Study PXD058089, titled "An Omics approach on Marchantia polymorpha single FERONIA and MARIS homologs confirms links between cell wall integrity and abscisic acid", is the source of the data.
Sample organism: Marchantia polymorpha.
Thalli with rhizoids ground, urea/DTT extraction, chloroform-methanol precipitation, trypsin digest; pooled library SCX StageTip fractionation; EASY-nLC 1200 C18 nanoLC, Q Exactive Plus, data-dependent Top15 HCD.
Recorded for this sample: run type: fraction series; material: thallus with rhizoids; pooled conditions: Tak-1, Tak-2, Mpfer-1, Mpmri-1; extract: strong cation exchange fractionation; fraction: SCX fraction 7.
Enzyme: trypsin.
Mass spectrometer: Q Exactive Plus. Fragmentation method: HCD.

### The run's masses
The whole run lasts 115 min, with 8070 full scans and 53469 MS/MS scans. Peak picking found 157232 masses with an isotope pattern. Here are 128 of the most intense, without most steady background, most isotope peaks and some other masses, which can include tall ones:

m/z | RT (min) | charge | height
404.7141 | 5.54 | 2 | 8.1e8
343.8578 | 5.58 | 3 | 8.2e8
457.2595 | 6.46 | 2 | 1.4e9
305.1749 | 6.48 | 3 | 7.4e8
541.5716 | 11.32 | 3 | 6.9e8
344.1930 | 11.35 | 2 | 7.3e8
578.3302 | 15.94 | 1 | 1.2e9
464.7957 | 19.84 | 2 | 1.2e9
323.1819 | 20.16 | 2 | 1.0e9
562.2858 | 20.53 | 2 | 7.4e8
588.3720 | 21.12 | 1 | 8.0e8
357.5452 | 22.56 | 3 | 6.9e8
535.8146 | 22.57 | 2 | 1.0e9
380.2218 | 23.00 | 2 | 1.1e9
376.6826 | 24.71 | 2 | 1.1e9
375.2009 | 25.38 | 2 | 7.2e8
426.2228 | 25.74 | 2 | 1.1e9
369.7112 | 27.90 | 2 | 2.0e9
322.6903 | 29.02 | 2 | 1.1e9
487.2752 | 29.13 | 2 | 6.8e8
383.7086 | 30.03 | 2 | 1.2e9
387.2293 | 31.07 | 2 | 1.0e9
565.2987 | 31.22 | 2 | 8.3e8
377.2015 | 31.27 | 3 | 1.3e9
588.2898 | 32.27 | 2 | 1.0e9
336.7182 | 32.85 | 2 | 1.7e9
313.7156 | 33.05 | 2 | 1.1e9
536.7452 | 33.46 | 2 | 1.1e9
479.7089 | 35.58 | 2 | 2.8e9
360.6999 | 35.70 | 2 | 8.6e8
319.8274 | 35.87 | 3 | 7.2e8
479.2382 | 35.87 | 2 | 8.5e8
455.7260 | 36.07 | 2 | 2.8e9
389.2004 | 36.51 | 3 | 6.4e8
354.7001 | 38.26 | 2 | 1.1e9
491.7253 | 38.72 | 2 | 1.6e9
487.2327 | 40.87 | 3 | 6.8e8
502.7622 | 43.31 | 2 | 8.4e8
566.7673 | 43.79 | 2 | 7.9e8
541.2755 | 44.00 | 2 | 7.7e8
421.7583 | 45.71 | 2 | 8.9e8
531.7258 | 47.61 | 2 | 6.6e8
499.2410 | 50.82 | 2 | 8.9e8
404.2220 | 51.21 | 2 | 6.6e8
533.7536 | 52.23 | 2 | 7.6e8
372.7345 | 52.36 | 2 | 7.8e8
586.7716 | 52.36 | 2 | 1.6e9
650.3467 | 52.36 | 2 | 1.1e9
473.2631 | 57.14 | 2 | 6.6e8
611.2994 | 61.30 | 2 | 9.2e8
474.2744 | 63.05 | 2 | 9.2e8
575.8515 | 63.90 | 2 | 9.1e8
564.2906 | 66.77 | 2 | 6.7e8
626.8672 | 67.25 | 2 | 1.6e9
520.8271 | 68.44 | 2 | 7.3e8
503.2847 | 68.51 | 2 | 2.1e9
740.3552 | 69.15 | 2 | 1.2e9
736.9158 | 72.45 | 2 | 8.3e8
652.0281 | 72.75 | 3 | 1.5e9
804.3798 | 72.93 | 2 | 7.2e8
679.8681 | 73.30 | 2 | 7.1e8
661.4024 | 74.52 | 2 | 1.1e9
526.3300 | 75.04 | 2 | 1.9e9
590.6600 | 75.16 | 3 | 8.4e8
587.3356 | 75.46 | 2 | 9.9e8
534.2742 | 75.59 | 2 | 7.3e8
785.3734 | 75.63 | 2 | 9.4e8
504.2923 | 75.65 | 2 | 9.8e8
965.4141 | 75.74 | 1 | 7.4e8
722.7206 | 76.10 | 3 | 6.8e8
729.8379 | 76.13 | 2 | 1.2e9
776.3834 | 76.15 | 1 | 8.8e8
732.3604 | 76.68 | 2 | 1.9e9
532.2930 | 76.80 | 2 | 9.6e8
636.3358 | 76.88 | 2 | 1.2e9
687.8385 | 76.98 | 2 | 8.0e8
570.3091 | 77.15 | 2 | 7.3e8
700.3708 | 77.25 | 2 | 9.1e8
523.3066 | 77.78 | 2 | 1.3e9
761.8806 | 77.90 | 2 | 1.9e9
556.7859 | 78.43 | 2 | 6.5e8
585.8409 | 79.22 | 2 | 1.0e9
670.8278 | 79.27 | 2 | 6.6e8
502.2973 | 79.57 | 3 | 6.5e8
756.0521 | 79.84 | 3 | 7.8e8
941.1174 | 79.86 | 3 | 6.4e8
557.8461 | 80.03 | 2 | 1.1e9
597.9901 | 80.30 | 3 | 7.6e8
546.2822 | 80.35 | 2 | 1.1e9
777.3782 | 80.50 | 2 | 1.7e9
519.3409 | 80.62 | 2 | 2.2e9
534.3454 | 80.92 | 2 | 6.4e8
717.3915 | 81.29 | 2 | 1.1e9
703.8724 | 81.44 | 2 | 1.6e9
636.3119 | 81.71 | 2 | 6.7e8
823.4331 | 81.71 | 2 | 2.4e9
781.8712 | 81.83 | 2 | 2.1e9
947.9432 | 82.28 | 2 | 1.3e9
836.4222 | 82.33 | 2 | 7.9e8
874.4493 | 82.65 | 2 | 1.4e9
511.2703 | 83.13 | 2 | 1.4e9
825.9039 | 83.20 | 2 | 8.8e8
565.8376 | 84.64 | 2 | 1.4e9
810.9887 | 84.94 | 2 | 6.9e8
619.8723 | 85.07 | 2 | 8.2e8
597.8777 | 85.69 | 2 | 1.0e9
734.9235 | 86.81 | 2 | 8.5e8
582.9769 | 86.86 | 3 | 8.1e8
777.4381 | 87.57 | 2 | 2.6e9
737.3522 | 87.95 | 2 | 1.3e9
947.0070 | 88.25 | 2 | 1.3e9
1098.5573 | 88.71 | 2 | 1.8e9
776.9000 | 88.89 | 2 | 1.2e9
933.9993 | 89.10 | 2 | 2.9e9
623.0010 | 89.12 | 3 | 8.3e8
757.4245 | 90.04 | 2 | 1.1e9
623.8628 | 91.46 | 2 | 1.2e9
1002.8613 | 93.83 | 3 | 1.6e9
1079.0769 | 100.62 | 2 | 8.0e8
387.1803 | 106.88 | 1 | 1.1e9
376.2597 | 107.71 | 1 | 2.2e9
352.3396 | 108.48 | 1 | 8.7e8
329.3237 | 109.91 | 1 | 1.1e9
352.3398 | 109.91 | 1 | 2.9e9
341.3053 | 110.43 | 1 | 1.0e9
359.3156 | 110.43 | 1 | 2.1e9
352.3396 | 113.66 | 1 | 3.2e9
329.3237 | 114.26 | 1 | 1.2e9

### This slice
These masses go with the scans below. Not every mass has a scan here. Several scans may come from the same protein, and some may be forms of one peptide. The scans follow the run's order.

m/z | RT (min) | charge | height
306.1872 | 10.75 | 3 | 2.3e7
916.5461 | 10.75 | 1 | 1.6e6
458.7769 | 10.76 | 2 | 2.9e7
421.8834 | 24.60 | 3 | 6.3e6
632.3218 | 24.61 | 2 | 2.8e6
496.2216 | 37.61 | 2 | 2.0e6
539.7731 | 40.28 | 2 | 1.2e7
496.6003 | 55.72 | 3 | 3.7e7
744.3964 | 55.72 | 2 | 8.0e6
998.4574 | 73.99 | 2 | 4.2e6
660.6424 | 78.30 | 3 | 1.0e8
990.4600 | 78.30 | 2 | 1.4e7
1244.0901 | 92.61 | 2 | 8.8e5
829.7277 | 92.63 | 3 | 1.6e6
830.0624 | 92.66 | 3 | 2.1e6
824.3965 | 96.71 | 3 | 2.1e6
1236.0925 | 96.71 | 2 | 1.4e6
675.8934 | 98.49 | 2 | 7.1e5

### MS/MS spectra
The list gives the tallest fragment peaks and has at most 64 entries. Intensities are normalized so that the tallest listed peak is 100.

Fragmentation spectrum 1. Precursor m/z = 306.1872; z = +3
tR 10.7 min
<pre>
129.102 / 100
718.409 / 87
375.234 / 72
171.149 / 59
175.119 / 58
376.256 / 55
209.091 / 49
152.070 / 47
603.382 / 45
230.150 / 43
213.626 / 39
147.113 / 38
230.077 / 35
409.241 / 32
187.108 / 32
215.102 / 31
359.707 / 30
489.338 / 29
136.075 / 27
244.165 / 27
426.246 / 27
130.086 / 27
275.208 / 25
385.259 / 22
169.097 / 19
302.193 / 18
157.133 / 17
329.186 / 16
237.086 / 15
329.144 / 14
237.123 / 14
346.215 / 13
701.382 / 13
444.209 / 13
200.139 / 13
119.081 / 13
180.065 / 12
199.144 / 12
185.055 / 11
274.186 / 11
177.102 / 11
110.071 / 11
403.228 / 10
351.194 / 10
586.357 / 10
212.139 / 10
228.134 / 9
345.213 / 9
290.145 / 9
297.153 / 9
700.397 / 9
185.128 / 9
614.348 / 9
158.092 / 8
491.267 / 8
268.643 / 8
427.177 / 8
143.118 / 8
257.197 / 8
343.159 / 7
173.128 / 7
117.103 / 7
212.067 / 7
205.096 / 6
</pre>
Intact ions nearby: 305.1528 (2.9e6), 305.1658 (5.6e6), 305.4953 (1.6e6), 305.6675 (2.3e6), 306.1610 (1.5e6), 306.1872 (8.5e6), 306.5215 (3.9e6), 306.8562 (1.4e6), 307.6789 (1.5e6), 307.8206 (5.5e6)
Candidate: VVDNITKK 0.99
Source protein: Light-independent protochlorophyllide reductase subunit B (chlB, P26238)
Interpreted peaks:
147.113 y1
275.208 y2
376.256 y3
489.338 y4
603.382 y5
302.193 y5++
718.409 y6
359.707 y6++
409.241 y7++
199.144 b2
129.102 y1-H2O
130.086 y1-NH3
257.197 y2-H2O
586.357 y5-NH3
700.397 y6-H2O
701.382 y6-NH3
351.194 y6-NH3++
171.149 a2
329.144 internal-VDN
343.159 internal-DNI
444.209 internal-DNIT

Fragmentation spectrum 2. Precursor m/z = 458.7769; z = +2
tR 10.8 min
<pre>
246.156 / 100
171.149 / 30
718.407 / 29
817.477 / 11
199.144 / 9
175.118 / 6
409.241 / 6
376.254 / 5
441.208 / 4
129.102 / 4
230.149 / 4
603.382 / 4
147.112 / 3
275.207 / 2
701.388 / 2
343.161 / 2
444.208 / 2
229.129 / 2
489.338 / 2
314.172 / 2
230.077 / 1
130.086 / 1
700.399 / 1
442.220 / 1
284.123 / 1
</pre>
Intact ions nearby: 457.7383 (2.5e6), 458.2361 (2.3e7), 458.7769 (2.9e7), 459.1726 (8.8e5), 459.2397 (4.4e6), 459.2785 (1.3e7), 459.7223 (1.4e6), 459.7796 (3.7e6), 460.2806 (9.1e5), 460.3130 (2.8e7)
Same neutral mass as scan 1, at another charge and at about the same time. Shared peaks include scan 1's b2, y1, y2, y3, y4, y5, y6 and y7++.
Candidate: VVDNITKK 0.99
Source protein: Light-independent protochlorophyllide reductase subunit B (chlB, P26238)
Interpreted peaks:
147.112 y1
275.207 y2
376.254 y3
489.338 y4
603.382 y5
718.407 y6
817.477 y7
409.241 y7++
199.144 b2
314.172 b3
129.102 y1-H2O
130.086 y1-NH3
700.399 y6-H2O
701.388 y6-NH3
171.149 a2
230.077 internal-DN
230.149 internal-TK
343.161 internal-DNI
444.208 internal-DNIT

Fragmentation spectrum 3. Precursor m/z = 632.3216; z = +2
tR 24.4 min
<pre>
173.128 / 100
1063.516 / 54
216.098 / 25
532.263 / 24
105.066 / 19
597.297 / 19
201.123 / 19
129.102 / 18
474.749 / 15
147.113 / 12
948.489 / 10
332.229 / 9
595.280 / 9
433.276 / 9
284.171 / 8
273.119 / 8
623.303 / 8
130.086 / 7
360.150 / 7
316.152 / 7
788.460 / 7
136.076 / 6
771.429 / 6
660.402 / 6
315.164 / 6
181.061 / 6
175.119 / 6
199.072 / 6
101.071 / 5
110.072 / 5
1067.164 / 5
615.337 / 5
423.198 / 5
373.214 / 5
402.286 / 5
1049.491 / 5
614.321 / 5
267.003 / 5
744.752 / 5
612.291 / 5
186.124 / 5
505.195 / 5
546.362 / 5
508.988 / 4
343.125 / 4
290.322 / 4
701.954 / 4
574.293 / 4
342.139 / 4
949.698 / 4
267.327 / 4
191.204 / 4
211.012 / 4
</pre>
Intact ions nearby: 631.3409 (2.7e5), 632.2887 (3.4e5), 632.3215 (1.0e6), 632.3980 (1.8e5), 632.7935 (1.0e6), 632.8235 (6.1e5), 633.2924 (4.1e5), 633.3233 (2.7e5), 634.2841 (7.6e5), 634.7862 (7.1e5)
Candidate: SIDC(cam)QNLTGKK 0.99
Source protein: Light-independent protochlorophyllide reductase subunit B (chlB, P26238)
Interpreted peaks:
147.113 y1
332.229 y3
433.276 y4
546.362 y5
660.402 y6
788.460 y7
948.489 y8
474.749 y8++
1063.516 y9
532.263 y9++
201.123 b2
316.152 b3
129.102 y1-H2O
130.086 y1-NH3
771.429 y7-NH3
173.128 a2
186.124 internal-GK
101.071 immonium Q

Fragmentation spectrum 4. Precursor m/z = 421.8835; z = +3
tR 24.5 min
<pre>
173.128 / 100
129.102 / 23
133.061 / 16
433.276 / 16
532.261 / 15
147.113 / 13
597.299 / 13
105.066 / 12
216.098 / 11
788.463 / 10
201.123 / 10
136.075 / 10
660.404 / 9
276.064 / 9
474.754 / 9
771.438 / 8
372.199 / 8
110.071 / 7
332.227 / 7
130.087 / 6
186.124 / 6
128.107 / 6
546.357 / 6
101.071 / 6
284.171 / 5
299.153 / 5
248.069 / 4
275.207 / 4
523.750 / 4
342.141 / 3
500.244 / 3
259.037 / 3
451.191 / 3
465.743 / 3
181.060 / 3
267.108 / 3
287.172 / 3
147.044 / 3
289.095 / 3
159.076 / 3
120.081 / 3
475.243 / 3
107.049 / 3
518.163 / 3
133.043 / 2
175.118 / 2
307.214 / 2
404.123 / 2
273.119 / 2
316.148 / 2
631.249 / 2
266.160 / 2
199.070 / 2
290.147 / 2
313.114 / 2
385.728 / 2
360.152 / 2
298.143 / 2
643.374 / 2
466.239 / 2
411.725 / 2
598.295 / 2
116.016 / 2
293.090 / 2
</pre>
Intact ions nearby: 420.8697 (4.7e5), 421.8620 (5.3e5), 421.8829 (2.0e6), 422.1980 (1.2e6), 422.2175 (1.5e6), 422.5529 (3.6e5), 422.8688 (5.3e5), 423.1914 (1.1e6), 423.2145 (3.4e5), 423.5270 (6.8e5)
Same neutral mass as scan 3, in a different charge state and at about the same time. Recurring here: scan 3's y1, y3, y4, y5, y6, y7, y8++ and y9++.
Candidate: SIDC(cam)QNLTGKK 0.99
Source protein: Light-independent protochlorophyllide reductase subunit B (chlB, P26238)
Interpreted peaks:
147.113 y1
275.207 y2
332.227 y3
433.276 y4
546.357 y5
660.404 y6
788.463 y7
474.754 y8++
532.261 y9++
201.123 b2
316.148 b3
129.102 y1-H2O
130.087 y1-NH3
643.374 y6-NH3
771.438 y7-NH3
385.728 y7-H2O++
465.743 y8-H2O++
466.239 y8-NH3++
523.750 y9-NH3++
298.143 b3-H2O
173.128 a2
159.076 internal-TG
186.124 internal-GK
248.069 internal-DC(cam)-CO
276.064 internal-DC(cam)
287.172 internal-TGK
289.095 internal-C(cam)Q
404.123 internal-DC(cam)Q
518.163 internal-DC(cam)QN
101.071 immonium Q
133.043 immonium C(cam)

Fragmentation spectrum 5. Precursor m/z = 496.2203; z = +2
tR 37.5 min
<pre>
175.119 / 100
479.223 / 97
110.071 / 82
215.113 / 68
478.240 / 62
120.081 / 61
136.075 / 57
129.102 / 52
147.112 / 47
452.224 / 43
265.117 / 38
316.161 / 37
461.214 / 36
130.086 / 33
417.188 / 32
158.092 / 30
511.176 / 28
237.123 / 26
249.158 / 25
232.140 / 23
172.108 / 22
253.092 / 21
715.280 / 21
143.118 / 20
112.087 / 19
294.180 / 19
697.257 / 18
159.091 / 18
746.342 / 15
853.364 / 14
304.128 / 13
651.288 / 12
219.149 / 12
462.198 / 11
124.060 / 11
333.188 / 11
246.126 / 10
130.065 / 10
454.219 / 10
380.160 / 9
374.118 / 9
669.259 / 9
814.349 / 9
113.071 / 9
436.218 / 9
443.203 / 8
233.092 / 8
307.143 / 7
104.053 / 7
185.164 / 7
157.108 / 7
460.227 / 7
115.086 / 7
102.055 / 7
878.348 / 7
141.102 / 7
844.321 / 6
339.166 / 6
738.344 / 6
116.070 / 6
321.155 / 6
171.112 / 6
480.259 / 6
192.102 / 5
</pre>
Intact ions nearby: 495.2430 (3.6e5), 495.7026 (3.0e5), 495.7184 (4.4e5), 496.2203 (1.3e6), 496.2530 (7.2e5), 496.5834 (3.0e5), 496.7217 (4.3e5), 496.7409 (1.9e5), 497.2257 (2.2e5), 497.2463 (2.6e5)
Candidate: HDEEWFK selected as M+1 0.95
Source protein: a variant or close relative of Light-independent protochlorophyllide reductase subunit B (chlB, P26238)
Interpreted peaks:
147.112 y1
294.180 y2
480.259 y3
738.344 y5
853.364 y6
253.092 b2
511.176 b4
697.257 b5
844.321 b6
129.102 y1-H2O
130.086 y1-NH3
669.259 a5
374.118 internal-DEE
102.055 immonium E
110.071 immonium H
120.081 immonium F
159.091 immonium W

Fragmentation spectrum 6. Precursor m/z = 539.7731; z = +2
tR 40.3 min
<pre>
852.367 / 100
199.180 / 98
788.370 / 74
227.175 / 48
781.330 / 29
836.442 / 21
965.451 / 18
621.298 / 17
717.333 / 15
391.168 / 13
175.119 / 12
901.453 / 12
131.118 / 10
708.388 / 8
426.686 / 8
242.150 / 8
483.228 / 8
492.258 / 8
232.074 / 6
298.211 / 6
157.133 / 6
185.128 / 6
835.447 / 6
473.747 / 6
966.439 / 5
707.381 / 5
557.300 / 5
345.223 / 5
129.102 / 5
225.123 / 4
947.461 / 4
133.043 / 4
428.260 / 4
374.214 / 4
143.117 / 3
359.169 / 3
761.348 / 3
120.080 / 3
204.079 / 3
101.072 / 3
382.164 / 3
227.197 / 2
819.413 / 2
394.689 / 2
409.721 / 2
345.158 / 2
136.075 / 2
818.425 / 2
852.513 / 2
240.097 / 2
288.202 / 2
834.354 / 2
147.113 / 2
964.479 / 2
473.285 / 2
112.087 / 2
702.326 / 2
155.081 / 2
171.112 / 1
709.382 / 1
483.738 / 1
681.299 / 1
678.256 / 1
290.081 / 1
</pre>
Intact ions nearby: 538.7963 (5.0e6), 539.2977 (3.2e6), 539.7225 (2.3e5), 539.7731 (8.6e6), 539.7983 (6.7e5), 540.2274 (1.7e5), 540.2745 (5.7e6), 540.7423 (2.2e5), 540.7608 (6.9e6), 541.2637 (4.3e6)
Candidate: ILAC(cam)EM(ox)GIR 0.99
Source protein: Light-independent protochlorophyllide reductase subunit B (chlB, P26238)
Interpreted peaks:
175.119 y1
288.202 y2
345.223 y3
492.258 y4
621.298 y5
781.330 y6
391.168 y6++
852.367 y7
426.686 y7++
965.451 y8
483.228 y8++
227.175 b2
298.211 b3
428.260 y4-CH4SO
557.300 y5-CH4SO
717.333 y6-CH4SO
359.169 y6-CH4SO++
382.164 y6-H2O++
788.370 y7-CH4SO
834.354 y7-H2O
394.689 y7-CH4SO++
901.453 y8-CH4SO
199.180 a2
143.117 internal-GI-CO
157.133 internal-LA-CO
171.112 internal-GI
185.128 internal-LA
204.079 internal-AC(cam)-CO
232.074 internal-AC(cam)
290.081 internal-C(cam)E
345.158 internal-LAC(cam)
112.087 immonium R-NH3
133.043 immonium C(cam)

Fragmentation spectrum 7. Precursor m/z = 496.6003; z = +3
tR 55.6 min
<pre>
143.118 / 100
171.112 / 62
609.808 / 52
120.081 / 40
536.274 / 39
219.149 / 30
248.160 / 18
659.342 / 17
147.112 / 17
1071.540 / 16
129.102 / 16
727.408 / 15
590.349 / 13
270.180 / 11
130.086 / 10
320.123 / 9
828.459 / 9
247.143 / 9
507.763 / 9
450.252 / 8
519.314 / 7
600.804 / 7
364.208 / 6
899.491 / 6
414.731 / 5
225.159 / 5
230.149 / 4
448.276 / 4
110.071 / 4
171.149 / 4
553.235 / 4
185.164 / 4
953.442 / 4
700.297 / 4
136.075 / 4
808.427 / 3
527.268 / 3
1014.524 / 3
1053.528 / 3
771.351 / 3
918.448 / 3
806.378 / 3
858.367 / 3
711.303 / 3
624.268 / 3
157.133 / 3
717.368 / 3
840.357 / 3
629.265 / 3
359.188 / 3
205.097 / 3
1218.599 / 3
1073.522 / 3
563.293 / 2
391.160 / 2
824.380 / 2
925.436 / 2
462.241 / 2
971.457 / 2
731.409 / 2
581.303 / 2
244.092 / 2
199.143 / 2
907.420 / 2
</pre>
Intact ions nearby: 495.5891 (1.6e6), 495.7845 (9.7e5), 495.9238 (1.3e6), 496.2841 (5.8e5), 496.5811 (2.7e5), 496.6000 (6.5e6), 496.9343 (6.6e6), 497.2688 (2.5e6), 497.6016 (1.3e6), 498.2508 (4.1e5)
Candidate: AVVFGDATHAASITK 0.99
Source protein: Light-independent protochlorophyllide reductase subunit B (chlB, P26238)
Interpreted peaks:
147.112 y1
248.160 y2
448.276 y4
519.314 y5
590.349 y6
727.408 y7
364.208 y7++
828.459 y8
414.731 y8++
899.491 y9
450.252 y9++
1014.524 y10
507.763 y10++
1071.540 y11
536.274 y11++
1218.599 y12
609.808 y12++
659.342 y13++
171.112 b2
270.180 b3
129.102 y1-H2O
130.086 y1-NH3
230.149 y2-H2O
1053.528 y11-H2O
527.268 y11-H2O++
600.804 y12-H2O++
143.118 a2
171.149 internal-VV-CO
199.143 internal-VV
205.097 internal-FG
219.149 internal-VF-CO
244.092 internal-GDA
247.143 internal-VF
320.123 internal-FGD
391.160 internal-FGDA
110.071 immonium H
120.081 immonium F

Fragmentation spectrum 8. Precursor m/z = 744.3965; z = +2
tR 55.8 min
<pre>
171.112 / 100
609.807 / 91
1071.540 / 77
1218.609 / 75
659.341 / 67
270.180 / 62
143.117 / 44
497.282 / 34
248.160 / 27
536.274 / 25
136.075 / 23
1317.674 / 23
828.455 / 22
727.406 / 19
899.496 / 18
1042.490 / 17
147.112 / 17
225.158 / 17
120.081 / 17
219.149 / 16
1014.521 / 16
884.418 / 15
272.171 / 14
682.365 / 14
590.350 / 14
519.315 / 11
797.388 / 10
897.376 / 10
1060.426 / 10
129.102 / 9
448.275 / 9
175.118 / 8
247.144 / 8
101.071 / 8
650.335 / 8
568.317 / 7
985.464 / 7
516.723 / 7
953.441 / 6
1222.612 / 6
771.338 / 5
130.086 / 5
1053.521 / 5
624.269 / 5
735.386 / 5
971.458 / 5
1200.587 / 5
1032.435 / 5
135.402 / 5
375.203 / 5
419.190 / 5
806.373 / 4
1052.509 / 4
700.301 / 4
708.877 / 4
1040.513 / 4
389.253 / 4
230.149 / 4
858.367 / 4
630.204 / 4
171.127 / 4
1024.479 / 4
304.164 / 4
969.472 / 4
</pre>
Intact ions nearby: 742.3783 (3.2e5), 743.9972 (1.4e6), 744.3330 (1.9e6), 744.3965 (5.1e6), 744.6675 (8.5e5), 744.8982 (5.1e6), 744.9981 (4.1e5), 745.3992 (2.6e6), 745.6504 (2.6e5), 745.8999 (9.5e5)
Same neutral mass as scan 7, in a different charge state and at about the same time. Shared peaks include that scan's y8, y9, y10, y11, y11++, y12, y12++ and y13++.
Candidate: AVVFGDATHAASITK 0.99
Source protein: Light-independent protochlorophyllide reductase subunit B (chlB, P26238)
Interpreted peaks:
147.112 y1
248.160 y2
448.275 y4
519.315 y5
590.350 y6
727.406 y7
828.455 y8
899.496 y9
1014.521 y10
1071.540 y11
536.274 y11++
1218.609 y12
609.807 y12++
1317.674 y13
659.341 y13++
708.877 y14++
171.112 b2
270.180 b3
969.472 b10
1040.513 b11
129.102 y1-H2O
130.086 y1-NH3
230.149 y2-H2O
1053.521 y11-H2O
1200.587 y12-H2O
650.335 y13-H2O++
1222.612 b13-H2O
143.117 a2
735.386 prec-H2O++
219.149 internal-VF-CO
247.144 internal-VF
304.164 internal-VFG
419.190 internal-VFGD
120.081 immonium F

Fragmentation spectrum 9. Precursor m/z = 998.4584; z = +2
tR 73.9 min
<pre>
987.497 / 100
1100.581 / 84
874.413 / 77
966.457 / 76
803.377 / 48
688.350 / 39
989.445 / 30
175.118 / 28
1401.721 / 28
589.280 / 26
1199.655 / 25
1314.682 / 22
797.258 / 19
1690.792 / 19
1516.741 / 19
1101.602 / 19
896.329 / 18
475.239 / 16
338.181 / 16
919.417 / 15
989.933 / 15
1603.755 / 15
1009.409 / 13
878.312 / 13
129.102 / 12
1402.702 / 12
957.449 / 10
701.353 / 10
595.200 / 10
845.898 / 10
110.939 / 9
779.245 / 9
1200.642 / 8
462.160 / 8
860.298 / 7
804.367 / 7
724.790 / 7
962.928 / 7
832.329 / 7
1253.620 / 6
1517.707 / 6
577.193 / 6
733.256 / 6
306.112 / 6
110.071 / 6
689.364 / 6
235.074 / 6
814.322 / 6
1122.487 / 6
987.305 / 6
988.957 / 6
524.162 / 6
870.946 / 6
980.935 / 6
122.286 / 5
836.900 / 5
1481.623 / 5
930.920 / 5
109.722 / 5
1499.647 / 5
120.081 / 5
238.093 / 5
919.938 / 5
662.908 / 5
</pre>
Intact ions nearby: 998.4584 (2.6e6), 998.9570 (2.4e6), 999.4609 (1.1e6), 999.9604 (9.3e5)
Candidate: ASM(ox)SSDSDVILADVNHYR 0.99
Source protein: Light-independent protochlorophyllide reductase subunit B (chlB, P26238)
Interpreted peaks:
175.118 y1
338.181 y2
475.239 y3
589.280 y4
688.350 y5
803.377 y6
874.413 y7
987.497 y8
1100.581 y9
1199.655 y10
1314.682 y11
1401.721 y12
701.353 y12++
1516.741 y13
1603.755 y14
1690.792 y15
845.898 y15++
919.417 y16++
962.928 y17++
306.112 b3
595.200 b6
797.258 b8
896.329 b9
1009.409 b10
1122.487 b11
836.900 y15-H2O++
462.160 b5-H2O
577.193 b6-H2O
733.256 b8-CH4SO
779.245 b8-H2O
832.329 b9-CH4SO
878.312 b9-H2O
966.457 prec-CH4SO++
989.445 prec-H2O++
989.933 prec-NH3++
235.074 internal-SM(ox)
110.071 immonium H

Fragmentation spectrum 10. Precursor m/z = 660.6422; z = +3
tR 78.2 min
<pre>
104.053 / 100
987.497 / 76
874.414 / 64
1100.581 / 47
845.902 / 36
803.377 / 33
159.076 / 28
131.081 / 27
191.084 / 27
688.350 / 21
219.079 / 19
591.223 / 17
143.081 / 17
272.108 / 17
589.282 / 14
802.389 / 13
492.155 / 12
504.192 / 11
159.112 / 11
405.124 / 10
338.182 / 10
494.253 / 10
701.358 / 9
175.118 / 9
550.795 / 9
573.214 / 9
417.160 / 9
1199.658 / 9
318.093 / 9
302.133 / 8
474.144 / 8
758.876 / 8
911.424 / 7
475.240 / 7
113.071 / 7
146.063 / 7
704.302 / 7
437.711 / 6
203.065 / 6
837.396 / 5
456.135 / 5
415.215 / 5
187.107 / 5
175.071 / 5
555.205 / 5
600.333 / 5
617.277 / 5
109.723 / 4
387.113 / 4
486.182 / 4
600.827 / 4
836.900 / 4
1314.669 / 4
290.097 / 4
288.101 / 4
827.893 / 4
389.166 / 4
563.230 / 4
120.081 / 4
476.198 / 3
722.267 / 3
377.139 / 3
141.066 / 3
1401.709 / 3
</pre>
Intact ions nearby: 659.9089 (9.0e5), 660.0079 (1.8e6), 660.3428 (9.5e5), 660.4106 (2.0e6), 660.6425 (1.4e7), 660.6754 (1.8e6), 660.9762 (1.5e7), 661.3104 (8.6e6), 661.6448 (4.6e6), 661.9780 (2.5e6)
Compared with scan 9, this peptide measures about 16.00 Da lighter. The peaks in common include that scan's y7, y8, y9, y10, y11, y12, y12++ and y15++. Moved by the same mass, divided by the ion's charge: that scan's y16++ to 911.424.
Candidate: ASMSSDSDVILADVNHYR 0.99
Source protein: Light-independent protochlorophyllide reductase subunit B (chlB, P26238)
Interpreted peaks:
175.118 y1
338.182 y2
475.240 y3
589.282 y4
688.350 y5
803.377 y6
874.414 y7
437.711 y7++
987.497 y8
494.253 y8++
1100.581 y9
550.795 y9++
1199.658 y10
600.333 y10++
1314.669 y11
1401.709 y12
701.358 y12++
758.876 y13++
802.389 y14++
845.902 y15++
911.424 y16++
159.076 b2
836.900 y15-H2O++
837.396 y15-NH3++
141.066 b2-H2O
272.108 b3-H2O
131.081 a2
175.071 internal-SS
191.084 internal-SM-CO
203.065 internal-SD
219.079 internal-SM
290.097 internal-SSD
302.133 internal-SDV
318.093 internal-DSD
405.124 internal-SDSD
415.215 internal-SDVI
417.160 internal-DSDV
104.053 immonium M

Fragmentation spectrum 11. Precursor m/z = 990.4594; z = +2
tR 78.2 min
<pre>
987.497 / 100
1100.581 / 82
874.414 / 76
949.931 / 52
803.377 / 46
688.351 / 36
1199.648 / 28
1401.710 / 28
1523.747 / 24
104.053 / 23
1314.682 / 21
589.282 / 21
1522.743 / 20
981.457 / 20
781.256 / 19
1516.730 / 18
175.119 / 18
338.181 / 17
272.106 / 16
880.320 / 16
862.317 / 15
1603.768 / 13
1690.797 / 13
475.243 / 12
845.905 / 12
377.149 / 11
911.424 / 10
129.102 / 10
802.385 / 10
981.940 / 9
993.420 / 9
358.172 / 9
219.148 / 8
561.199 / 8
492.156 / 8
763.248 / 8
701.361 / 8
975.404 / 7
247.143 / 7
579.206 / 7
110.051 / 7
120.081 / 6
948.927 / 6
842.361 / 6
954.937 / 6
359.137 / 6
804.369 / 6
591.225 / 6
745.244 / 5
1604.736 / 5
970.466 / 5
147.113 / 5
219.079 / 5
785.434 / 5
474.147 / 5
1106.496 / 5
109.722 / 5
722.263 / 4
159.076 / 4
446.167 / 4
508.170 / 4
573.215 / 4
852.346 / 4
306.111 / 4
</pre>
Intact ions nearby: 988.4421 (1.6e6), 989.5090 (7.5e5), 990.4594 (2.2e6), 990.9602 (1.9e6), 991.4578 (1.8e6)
The same neutral mass as scan 10, in a different charge state and at about the same time. Recurring here: that scan's y9, y10, y11, y12, y12++, y14++, y15++ and y16++.
Candidate: ASMSSDSDVILADVNHYR 0.99
Source protein: Light-independent protochlorophyllide reductase subunit B (chlB, P26238)
Interpreted peaks:
175.119 y1
338.181 y2
475.243 y3
589.282 y4
688.351 y5
803.377 y6
874.414 y7
987.497 y8
1100.581 y9
1199.648 y10
1314.682 y11
1401.710 y12
701.361 y12++
1516.730 y13
1603.768 y14
802.385 y14++
1690.797 y15
845.905 y15++
911.424 y16++
954.937 y17++
159.076 b2
377.149 b4
579.206 b6
993.420 b10
1106.496 b11
970.466 y8-NH3
272.106 b3-H2O
359.137 b4-H2O
446.167 b5-H2O
561.199 b6-H2O
763.248 b8-H2O
862.317 b9-H2O
975.404 b10-H2O
981.457 prec-H2O++
981.940 prec-NH3++
219.079 internal-SM
306.111 internal-SMS
104.053 immonium M

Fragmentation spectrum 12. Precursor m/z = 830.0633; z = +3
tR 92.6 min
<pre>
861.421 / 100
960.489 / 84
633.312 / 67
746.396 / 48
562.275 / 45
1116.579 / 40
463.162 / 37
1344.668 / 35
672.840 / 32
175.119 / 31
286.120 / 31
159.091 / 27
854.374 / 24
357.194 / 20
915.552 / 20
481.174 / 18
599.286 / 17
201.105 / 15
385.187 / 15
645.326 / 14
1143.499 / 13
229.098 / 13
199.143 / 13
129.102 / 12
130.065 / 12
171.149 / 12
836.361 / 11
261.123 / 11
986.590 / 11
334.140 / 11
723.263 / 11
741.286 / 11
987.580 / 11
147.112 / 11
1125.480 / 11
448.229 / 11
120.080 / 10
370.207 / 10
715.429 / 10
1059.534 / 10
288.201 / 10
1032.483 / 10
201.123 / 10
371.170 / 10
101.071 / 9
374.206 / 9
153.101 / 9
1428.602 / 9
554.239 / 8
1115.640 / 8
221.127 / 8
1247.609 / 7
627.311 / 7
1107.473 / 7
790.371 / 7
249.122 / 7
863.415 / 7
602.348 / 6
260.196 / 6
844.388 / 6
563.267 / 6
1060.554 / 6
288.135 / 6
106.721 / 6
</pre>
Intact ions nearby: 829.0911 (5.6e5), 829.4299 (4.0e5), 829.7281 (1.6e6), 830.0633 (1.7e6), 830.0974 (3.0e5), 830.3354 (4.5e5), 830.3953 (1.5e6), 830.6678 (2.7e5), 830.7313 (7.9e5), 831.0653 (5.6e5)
Candidate: EFGM(ox)PYISTTPMGVVDIANC(cam)IR selected as M+1 0.99
Source protein: a variant or close relative of Light-independent protochlorophyllide reductase subunit B (chlB, P26238)
Interpreted peaks:
175.119 y1
288.201 y2
448.229 y3
562.275 y4
633.312 y5
746.396 y6
861.421 y7
960.489 y8
1116.579 y10
1247.609 y11
1344.668 y12
672.840 y12++
334.140 b3
481.174 b4
741.286 b6
854.374 b7
1143.499 b10
1428.602 b13
844.388 y7-NH3
463.162 b4-H2O
790.371 b7-CH4SO
836.361 b7-H2O
1125.480 b10-H2O
249.122 a2
171.149 internal-VV-CO
199.143 internal-VV
201.105 internal-PM-CO
201.123 internal-IS
229.098 internal-PM
261.123 internal-PY
286.120 internal-PMG
288.135 internal-MGV
374.206 internal-PYI
385.187 internal-PMGV
599.286 internal-PMGVVD
120.080 immonium F

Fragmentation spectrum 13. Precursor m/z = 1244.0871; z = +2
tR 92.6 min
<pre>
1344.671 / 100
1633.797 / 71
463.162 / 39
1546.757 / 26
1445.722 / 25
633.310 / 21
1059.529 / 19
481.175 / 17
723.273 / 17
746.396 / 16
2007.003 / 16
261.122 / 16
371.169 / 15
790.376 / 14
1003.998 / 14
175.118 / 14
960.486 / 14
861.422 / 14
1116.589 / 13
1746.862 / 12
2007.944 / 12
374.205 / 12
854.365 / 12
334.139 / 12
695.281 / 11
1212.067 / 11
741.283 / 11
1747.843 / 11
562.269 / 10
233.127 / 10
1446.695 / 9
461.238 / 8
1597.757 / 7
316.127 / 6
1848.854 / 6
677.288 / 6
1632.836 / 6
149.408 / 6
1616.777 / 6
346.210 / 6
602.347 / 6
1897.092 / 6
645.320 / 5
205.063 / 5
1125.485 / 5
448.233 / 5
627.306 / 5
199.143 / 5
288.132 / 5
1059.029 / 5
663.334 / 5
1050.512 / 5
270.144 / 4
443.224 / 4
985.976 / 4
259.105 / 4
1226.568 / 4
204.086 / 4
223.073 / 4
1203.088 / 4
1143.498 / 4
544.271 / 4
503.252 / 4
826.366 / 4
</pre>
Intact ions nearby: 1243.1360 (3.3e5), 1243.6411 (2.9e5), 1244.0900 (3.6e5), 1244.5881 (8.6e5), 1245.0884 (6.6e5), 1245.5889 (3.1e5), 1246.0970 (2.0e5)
Candidate: EFGM(ox)PYISTTPMGVVDIANC(cam)IR 0.99
Source protein: a variant or close relative of Light-independent protochlorophyllide reductase subunit B (chlB, P26238)
Interpreted peaks:
175.118 y1
448.233 y3
562.269 y4
633.310 y5
746.396 y6
861.422 y7
960.486 y8
1116.589 y10
1344.671 y12
1445.722 y13
1546.757 y14
1633.797 y15
1746.862 y16
2007.003 y18
1003.998 y18++
334.139 b3
481.175 b4
741.283 b6
854.365 b7
1143.498 b10
1616.777 y15-NH3
259.105 b2-H2O
316.127 b3-H2O
463.162 b4-H2O
677.288 b6-CH4SO
723.273 b6-H2O
790.376 b7-CH4SO
1125.485 b10-H2O
199.143 internal-VV
205.063 internal-GM(ox)
233.127 internal-PY-CO
261.122 internal-PY
374.205 internal-PYI
461.238 internal-PYIS
663.334 internal-PYISTT

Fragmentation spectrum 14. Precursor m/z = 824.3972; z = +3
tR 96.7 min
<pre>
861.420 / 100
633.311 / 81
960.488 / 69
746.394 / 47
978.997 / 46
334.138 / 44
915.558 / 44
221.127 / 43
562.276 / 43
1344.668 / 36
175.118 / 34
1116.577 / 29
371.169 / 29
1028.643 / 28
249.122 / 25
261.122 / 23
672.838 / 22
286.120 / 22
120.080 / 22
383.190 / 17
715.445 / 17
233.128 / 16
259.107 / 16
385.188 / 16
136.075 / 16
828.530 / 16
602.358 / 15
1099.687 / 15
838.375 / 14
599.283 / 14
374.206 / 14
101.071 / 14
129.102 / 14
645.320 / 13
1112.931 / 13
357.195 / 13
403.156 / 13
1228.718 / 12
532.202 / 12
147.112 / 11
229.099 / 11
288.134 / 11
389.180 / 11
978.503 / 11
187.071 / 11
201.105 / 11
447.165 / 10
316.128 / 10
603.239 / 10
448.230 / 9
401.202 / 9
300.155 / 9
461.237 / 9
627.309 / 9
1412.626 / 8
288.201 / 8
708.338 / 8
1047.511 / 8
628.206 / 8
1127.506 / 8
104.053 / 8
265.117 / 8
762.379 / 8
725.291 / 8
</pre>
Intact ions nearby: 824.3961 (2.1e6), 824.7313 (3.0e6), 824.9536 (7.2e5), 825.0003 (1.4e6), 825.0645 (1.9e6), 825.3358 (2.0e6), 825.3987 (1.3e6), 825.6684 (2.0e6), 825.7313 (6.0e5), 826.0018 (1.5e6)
Relative to scan 13, this peptide measures about 15.99 Da lighter. Recurring here: that scan's y3, y4, y5, y6, y7, y8, y10 and y12. Shifted by that mass: that scan's b6 to 725.291, b7 to 838.375, b10 to 1127.506.
Candidate: EFGMPYISTTPMGVVDIANC(cam)IR 0.99
Source protein: a variant or close relative of Light-independent protochlorophyllide reductase subunit B (chlB, P26238)
Interpreted peaks:
175.118 y1
288.201 y2
448.230 y3
562.276 y4
633.311 y5
746.394 y6
861.420 y7
960.488 y8
1116.577 y10
1344.668 y12
672.838 y12++
334.138 b3
725.291 b6
838.375 b7
1127.506 b10
1412.626 b13
259.107 b2-H2O
316.128 b3-H2O
447.165 b4-H2O
249.122 a2
201.105 internal-MP-CO
229.099 internal-MP
233.128 internal-PY-CO
261.122 internal-PY
286.120 internal-GMP
288.134 internal-MGV
300.155 internal-TTP
374.206 internal-PYI
385.188 internal-PMGV
461.237 internal-PYIS
599.283 internal-PMGVVD
104.053 immonium M
120.080 immonium F
136.075 immonium Y
Looks chimeric with: EYQEALSLLTNLVR/2 at m/z 824.95, with y5 602.358, y6 715.445, y7 828.530, y8 915.558, y9 1028.643, y11 1228.718

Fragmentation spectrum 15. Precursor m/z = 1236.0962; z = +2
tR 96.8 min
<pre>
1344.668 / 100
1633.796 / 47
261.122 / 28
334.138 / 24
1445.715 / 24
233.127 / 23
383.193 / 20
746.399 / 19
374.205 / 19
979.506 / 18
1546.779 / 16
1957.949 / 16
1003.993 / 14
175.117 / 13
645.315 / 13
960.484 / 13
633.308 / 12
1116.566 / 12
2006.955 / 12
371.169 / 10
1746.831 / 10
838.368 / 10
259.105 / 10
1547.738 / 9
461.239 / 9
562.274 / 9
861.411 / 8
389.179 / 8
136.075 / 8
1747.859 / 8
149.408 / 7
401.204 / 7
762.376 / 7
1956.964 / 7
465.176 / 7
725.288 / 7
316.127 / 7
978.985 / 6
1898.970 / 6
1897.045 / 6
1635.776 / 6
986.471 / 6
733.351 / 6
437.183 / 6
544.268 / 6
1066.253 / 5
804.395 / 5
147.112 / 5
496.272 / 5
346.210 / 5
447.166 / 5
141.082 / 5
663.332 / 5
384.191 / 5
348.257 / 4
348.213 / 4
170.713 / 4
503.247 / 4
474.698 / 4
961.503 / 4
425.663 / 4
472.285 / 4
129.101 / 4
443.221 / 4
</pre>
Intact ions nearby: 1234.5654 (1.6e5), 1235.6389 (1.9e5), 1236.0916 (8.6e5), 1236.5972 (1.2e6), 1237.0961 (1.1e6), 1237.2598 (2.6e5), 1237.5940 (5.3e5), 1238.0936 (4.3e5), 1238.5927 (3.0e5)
Same neutral mass as scan 14, at another charge and at about the same time. Recurring here: scan 14's y1, y4, y5, y6, y7, y8, y10 and y12.
Candidate: EFGMPYISTTPMGVVDIANC(cam)IR 0.99
Source protein: a variant or close relative of Light-independent protochlorophyllide reductase subunit B (chlB, P26238)
Interpreted peaks:
175.117 y1
562.274 y4
633.308 y5
746.399 y6
861.411 y7
960.484 y8
1116.566 y10
1344.668 y12
1445.715 y13
1546.779 y14
1633.796 y15
2006.955 y18
1003.993 y18++
334.138 b3
465.176 b4
725.288 b6
838.368 b7
259.105 b2-H2O
316.127 b3-H2O
447.166 b4-H2O
437.183 a4
233.127 internal-PY-CO
261.122 internal-PY
374.205 internal-PYI
461.239 internal-PYIS
663.332 internal-PYISTT
136.075 immonium Y

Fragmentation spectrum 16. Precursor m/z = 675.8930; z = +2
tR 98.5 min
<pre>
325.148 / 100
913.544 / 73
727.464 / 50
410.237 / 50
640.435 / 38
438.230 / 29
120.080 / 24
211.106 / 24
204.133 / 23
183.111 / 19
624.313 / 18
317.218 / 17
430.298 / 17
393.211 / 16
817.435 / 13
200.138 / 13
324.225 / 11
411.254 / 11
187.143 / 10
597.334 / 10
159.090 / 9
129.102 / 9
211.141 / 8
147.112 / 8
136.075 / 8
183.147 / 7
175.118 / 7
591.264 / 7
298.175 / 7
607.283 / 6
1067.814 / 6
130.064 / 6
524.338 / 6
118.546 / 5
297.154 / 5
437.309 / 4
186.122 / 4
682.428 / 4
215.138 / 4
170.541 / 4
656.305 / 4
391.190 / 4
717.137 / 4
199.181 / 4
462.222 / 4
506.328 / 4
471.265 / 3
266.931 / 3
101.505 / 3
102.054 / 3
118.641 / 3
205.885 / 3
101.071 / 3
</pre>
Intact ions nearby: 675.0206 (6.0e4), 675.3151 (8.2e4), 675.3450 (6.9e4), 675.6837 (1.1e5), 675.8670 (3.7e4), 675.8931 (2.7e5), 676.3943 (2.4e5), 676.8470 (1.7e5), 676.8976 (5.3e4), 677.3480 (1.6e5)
Candidate: (pyro)-QVNIWSPILLGK 0.99
Source protein: Light-independent protochlorophyllide reductase subunit B (chlB, P26238)
Interpreted peaks:
147.112 y1
204.133 y2
317.218 y3
430.298 y4
640.435 y6
727.464 y7
913.544 y8
211.106 b2
325.148 b3
438.230 b4
624.313 b5
129.102 y1-H2O
186.122 y2-H2O
607.283 b5-NH3
183.111 a2
297.154 a3
410.237 a4
183.147 internal-PI-CO
211.141 internal-PI
298.175 internal-SPI
324.225 internal-PIL
411.254 internal-SPIL
437.309 internal-PILL
101.071 immonium Q
159.090 immonium W

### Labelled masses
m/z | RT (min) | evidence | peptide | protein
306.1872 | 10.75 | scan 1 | VVDNITKK | chlB
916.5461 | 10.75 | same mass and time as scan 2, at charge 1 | VVDNITKK | chlB
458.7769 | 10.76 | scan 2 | VVDNITKK | chlB
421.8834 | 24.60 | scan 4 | SIDC(cam)QNLTGKK | chlB
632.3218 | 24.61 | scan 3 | SIDC(cam)QNLTGKK | chlB
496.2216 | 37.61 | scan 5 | HDEEWFK selected as M+1 | a variant or close relative of chlB
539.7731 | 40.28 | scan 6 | ILAC(cam)EM(ox)GIR | chlB
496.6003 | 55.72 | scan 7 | AVVFGDATHAASITK | chlB
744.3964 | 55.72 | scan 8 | AVVFGDATHAASITK | chlB
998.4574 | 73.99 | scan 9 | ASM(ox)SSDSDVILADVNHYR | chlB
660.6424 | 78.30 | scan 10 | ASMSSDSDVILADVNHYR | chlB
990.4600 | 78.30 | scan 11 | ASMSSDSDVILADVNHYR | chlB
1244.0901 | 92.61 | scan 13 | EFGM(ox)PYISTTPMGVVDIANC(cam)IR | a variant or close relative of chlB
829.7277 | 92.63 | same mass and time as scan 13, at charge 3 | EFGM(ox)PYISTTPMGVVDIANC(cam)IR | a variant or close relative of chlB
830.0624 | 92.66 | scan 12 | EFGM(ox)PYISTTPMGVVDIANC(cam)IR selected as M+1 | a variant or close relative of chlB
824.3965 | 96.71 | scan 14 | EFGMPYISTTPMGVVDIANC(cam)IR | a variant or close relative of chlB
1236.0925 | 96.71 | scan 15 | EFGMPYISTTPMGVVDIANC(cam)IR | a variant or close relative of chlB
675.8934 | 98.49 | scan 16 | (pyro)-QVNIWSPILLGK | chlB

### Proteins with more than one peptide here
- Scans 1, 2, 3, 4, 5, 6, 7, 8, 9, 10, 11, 12, 13, 14, 15 and 16: 8 peptides of Light-independent protochlorophyllide reductase subunit B (chlB, P26238) or of its close relatives.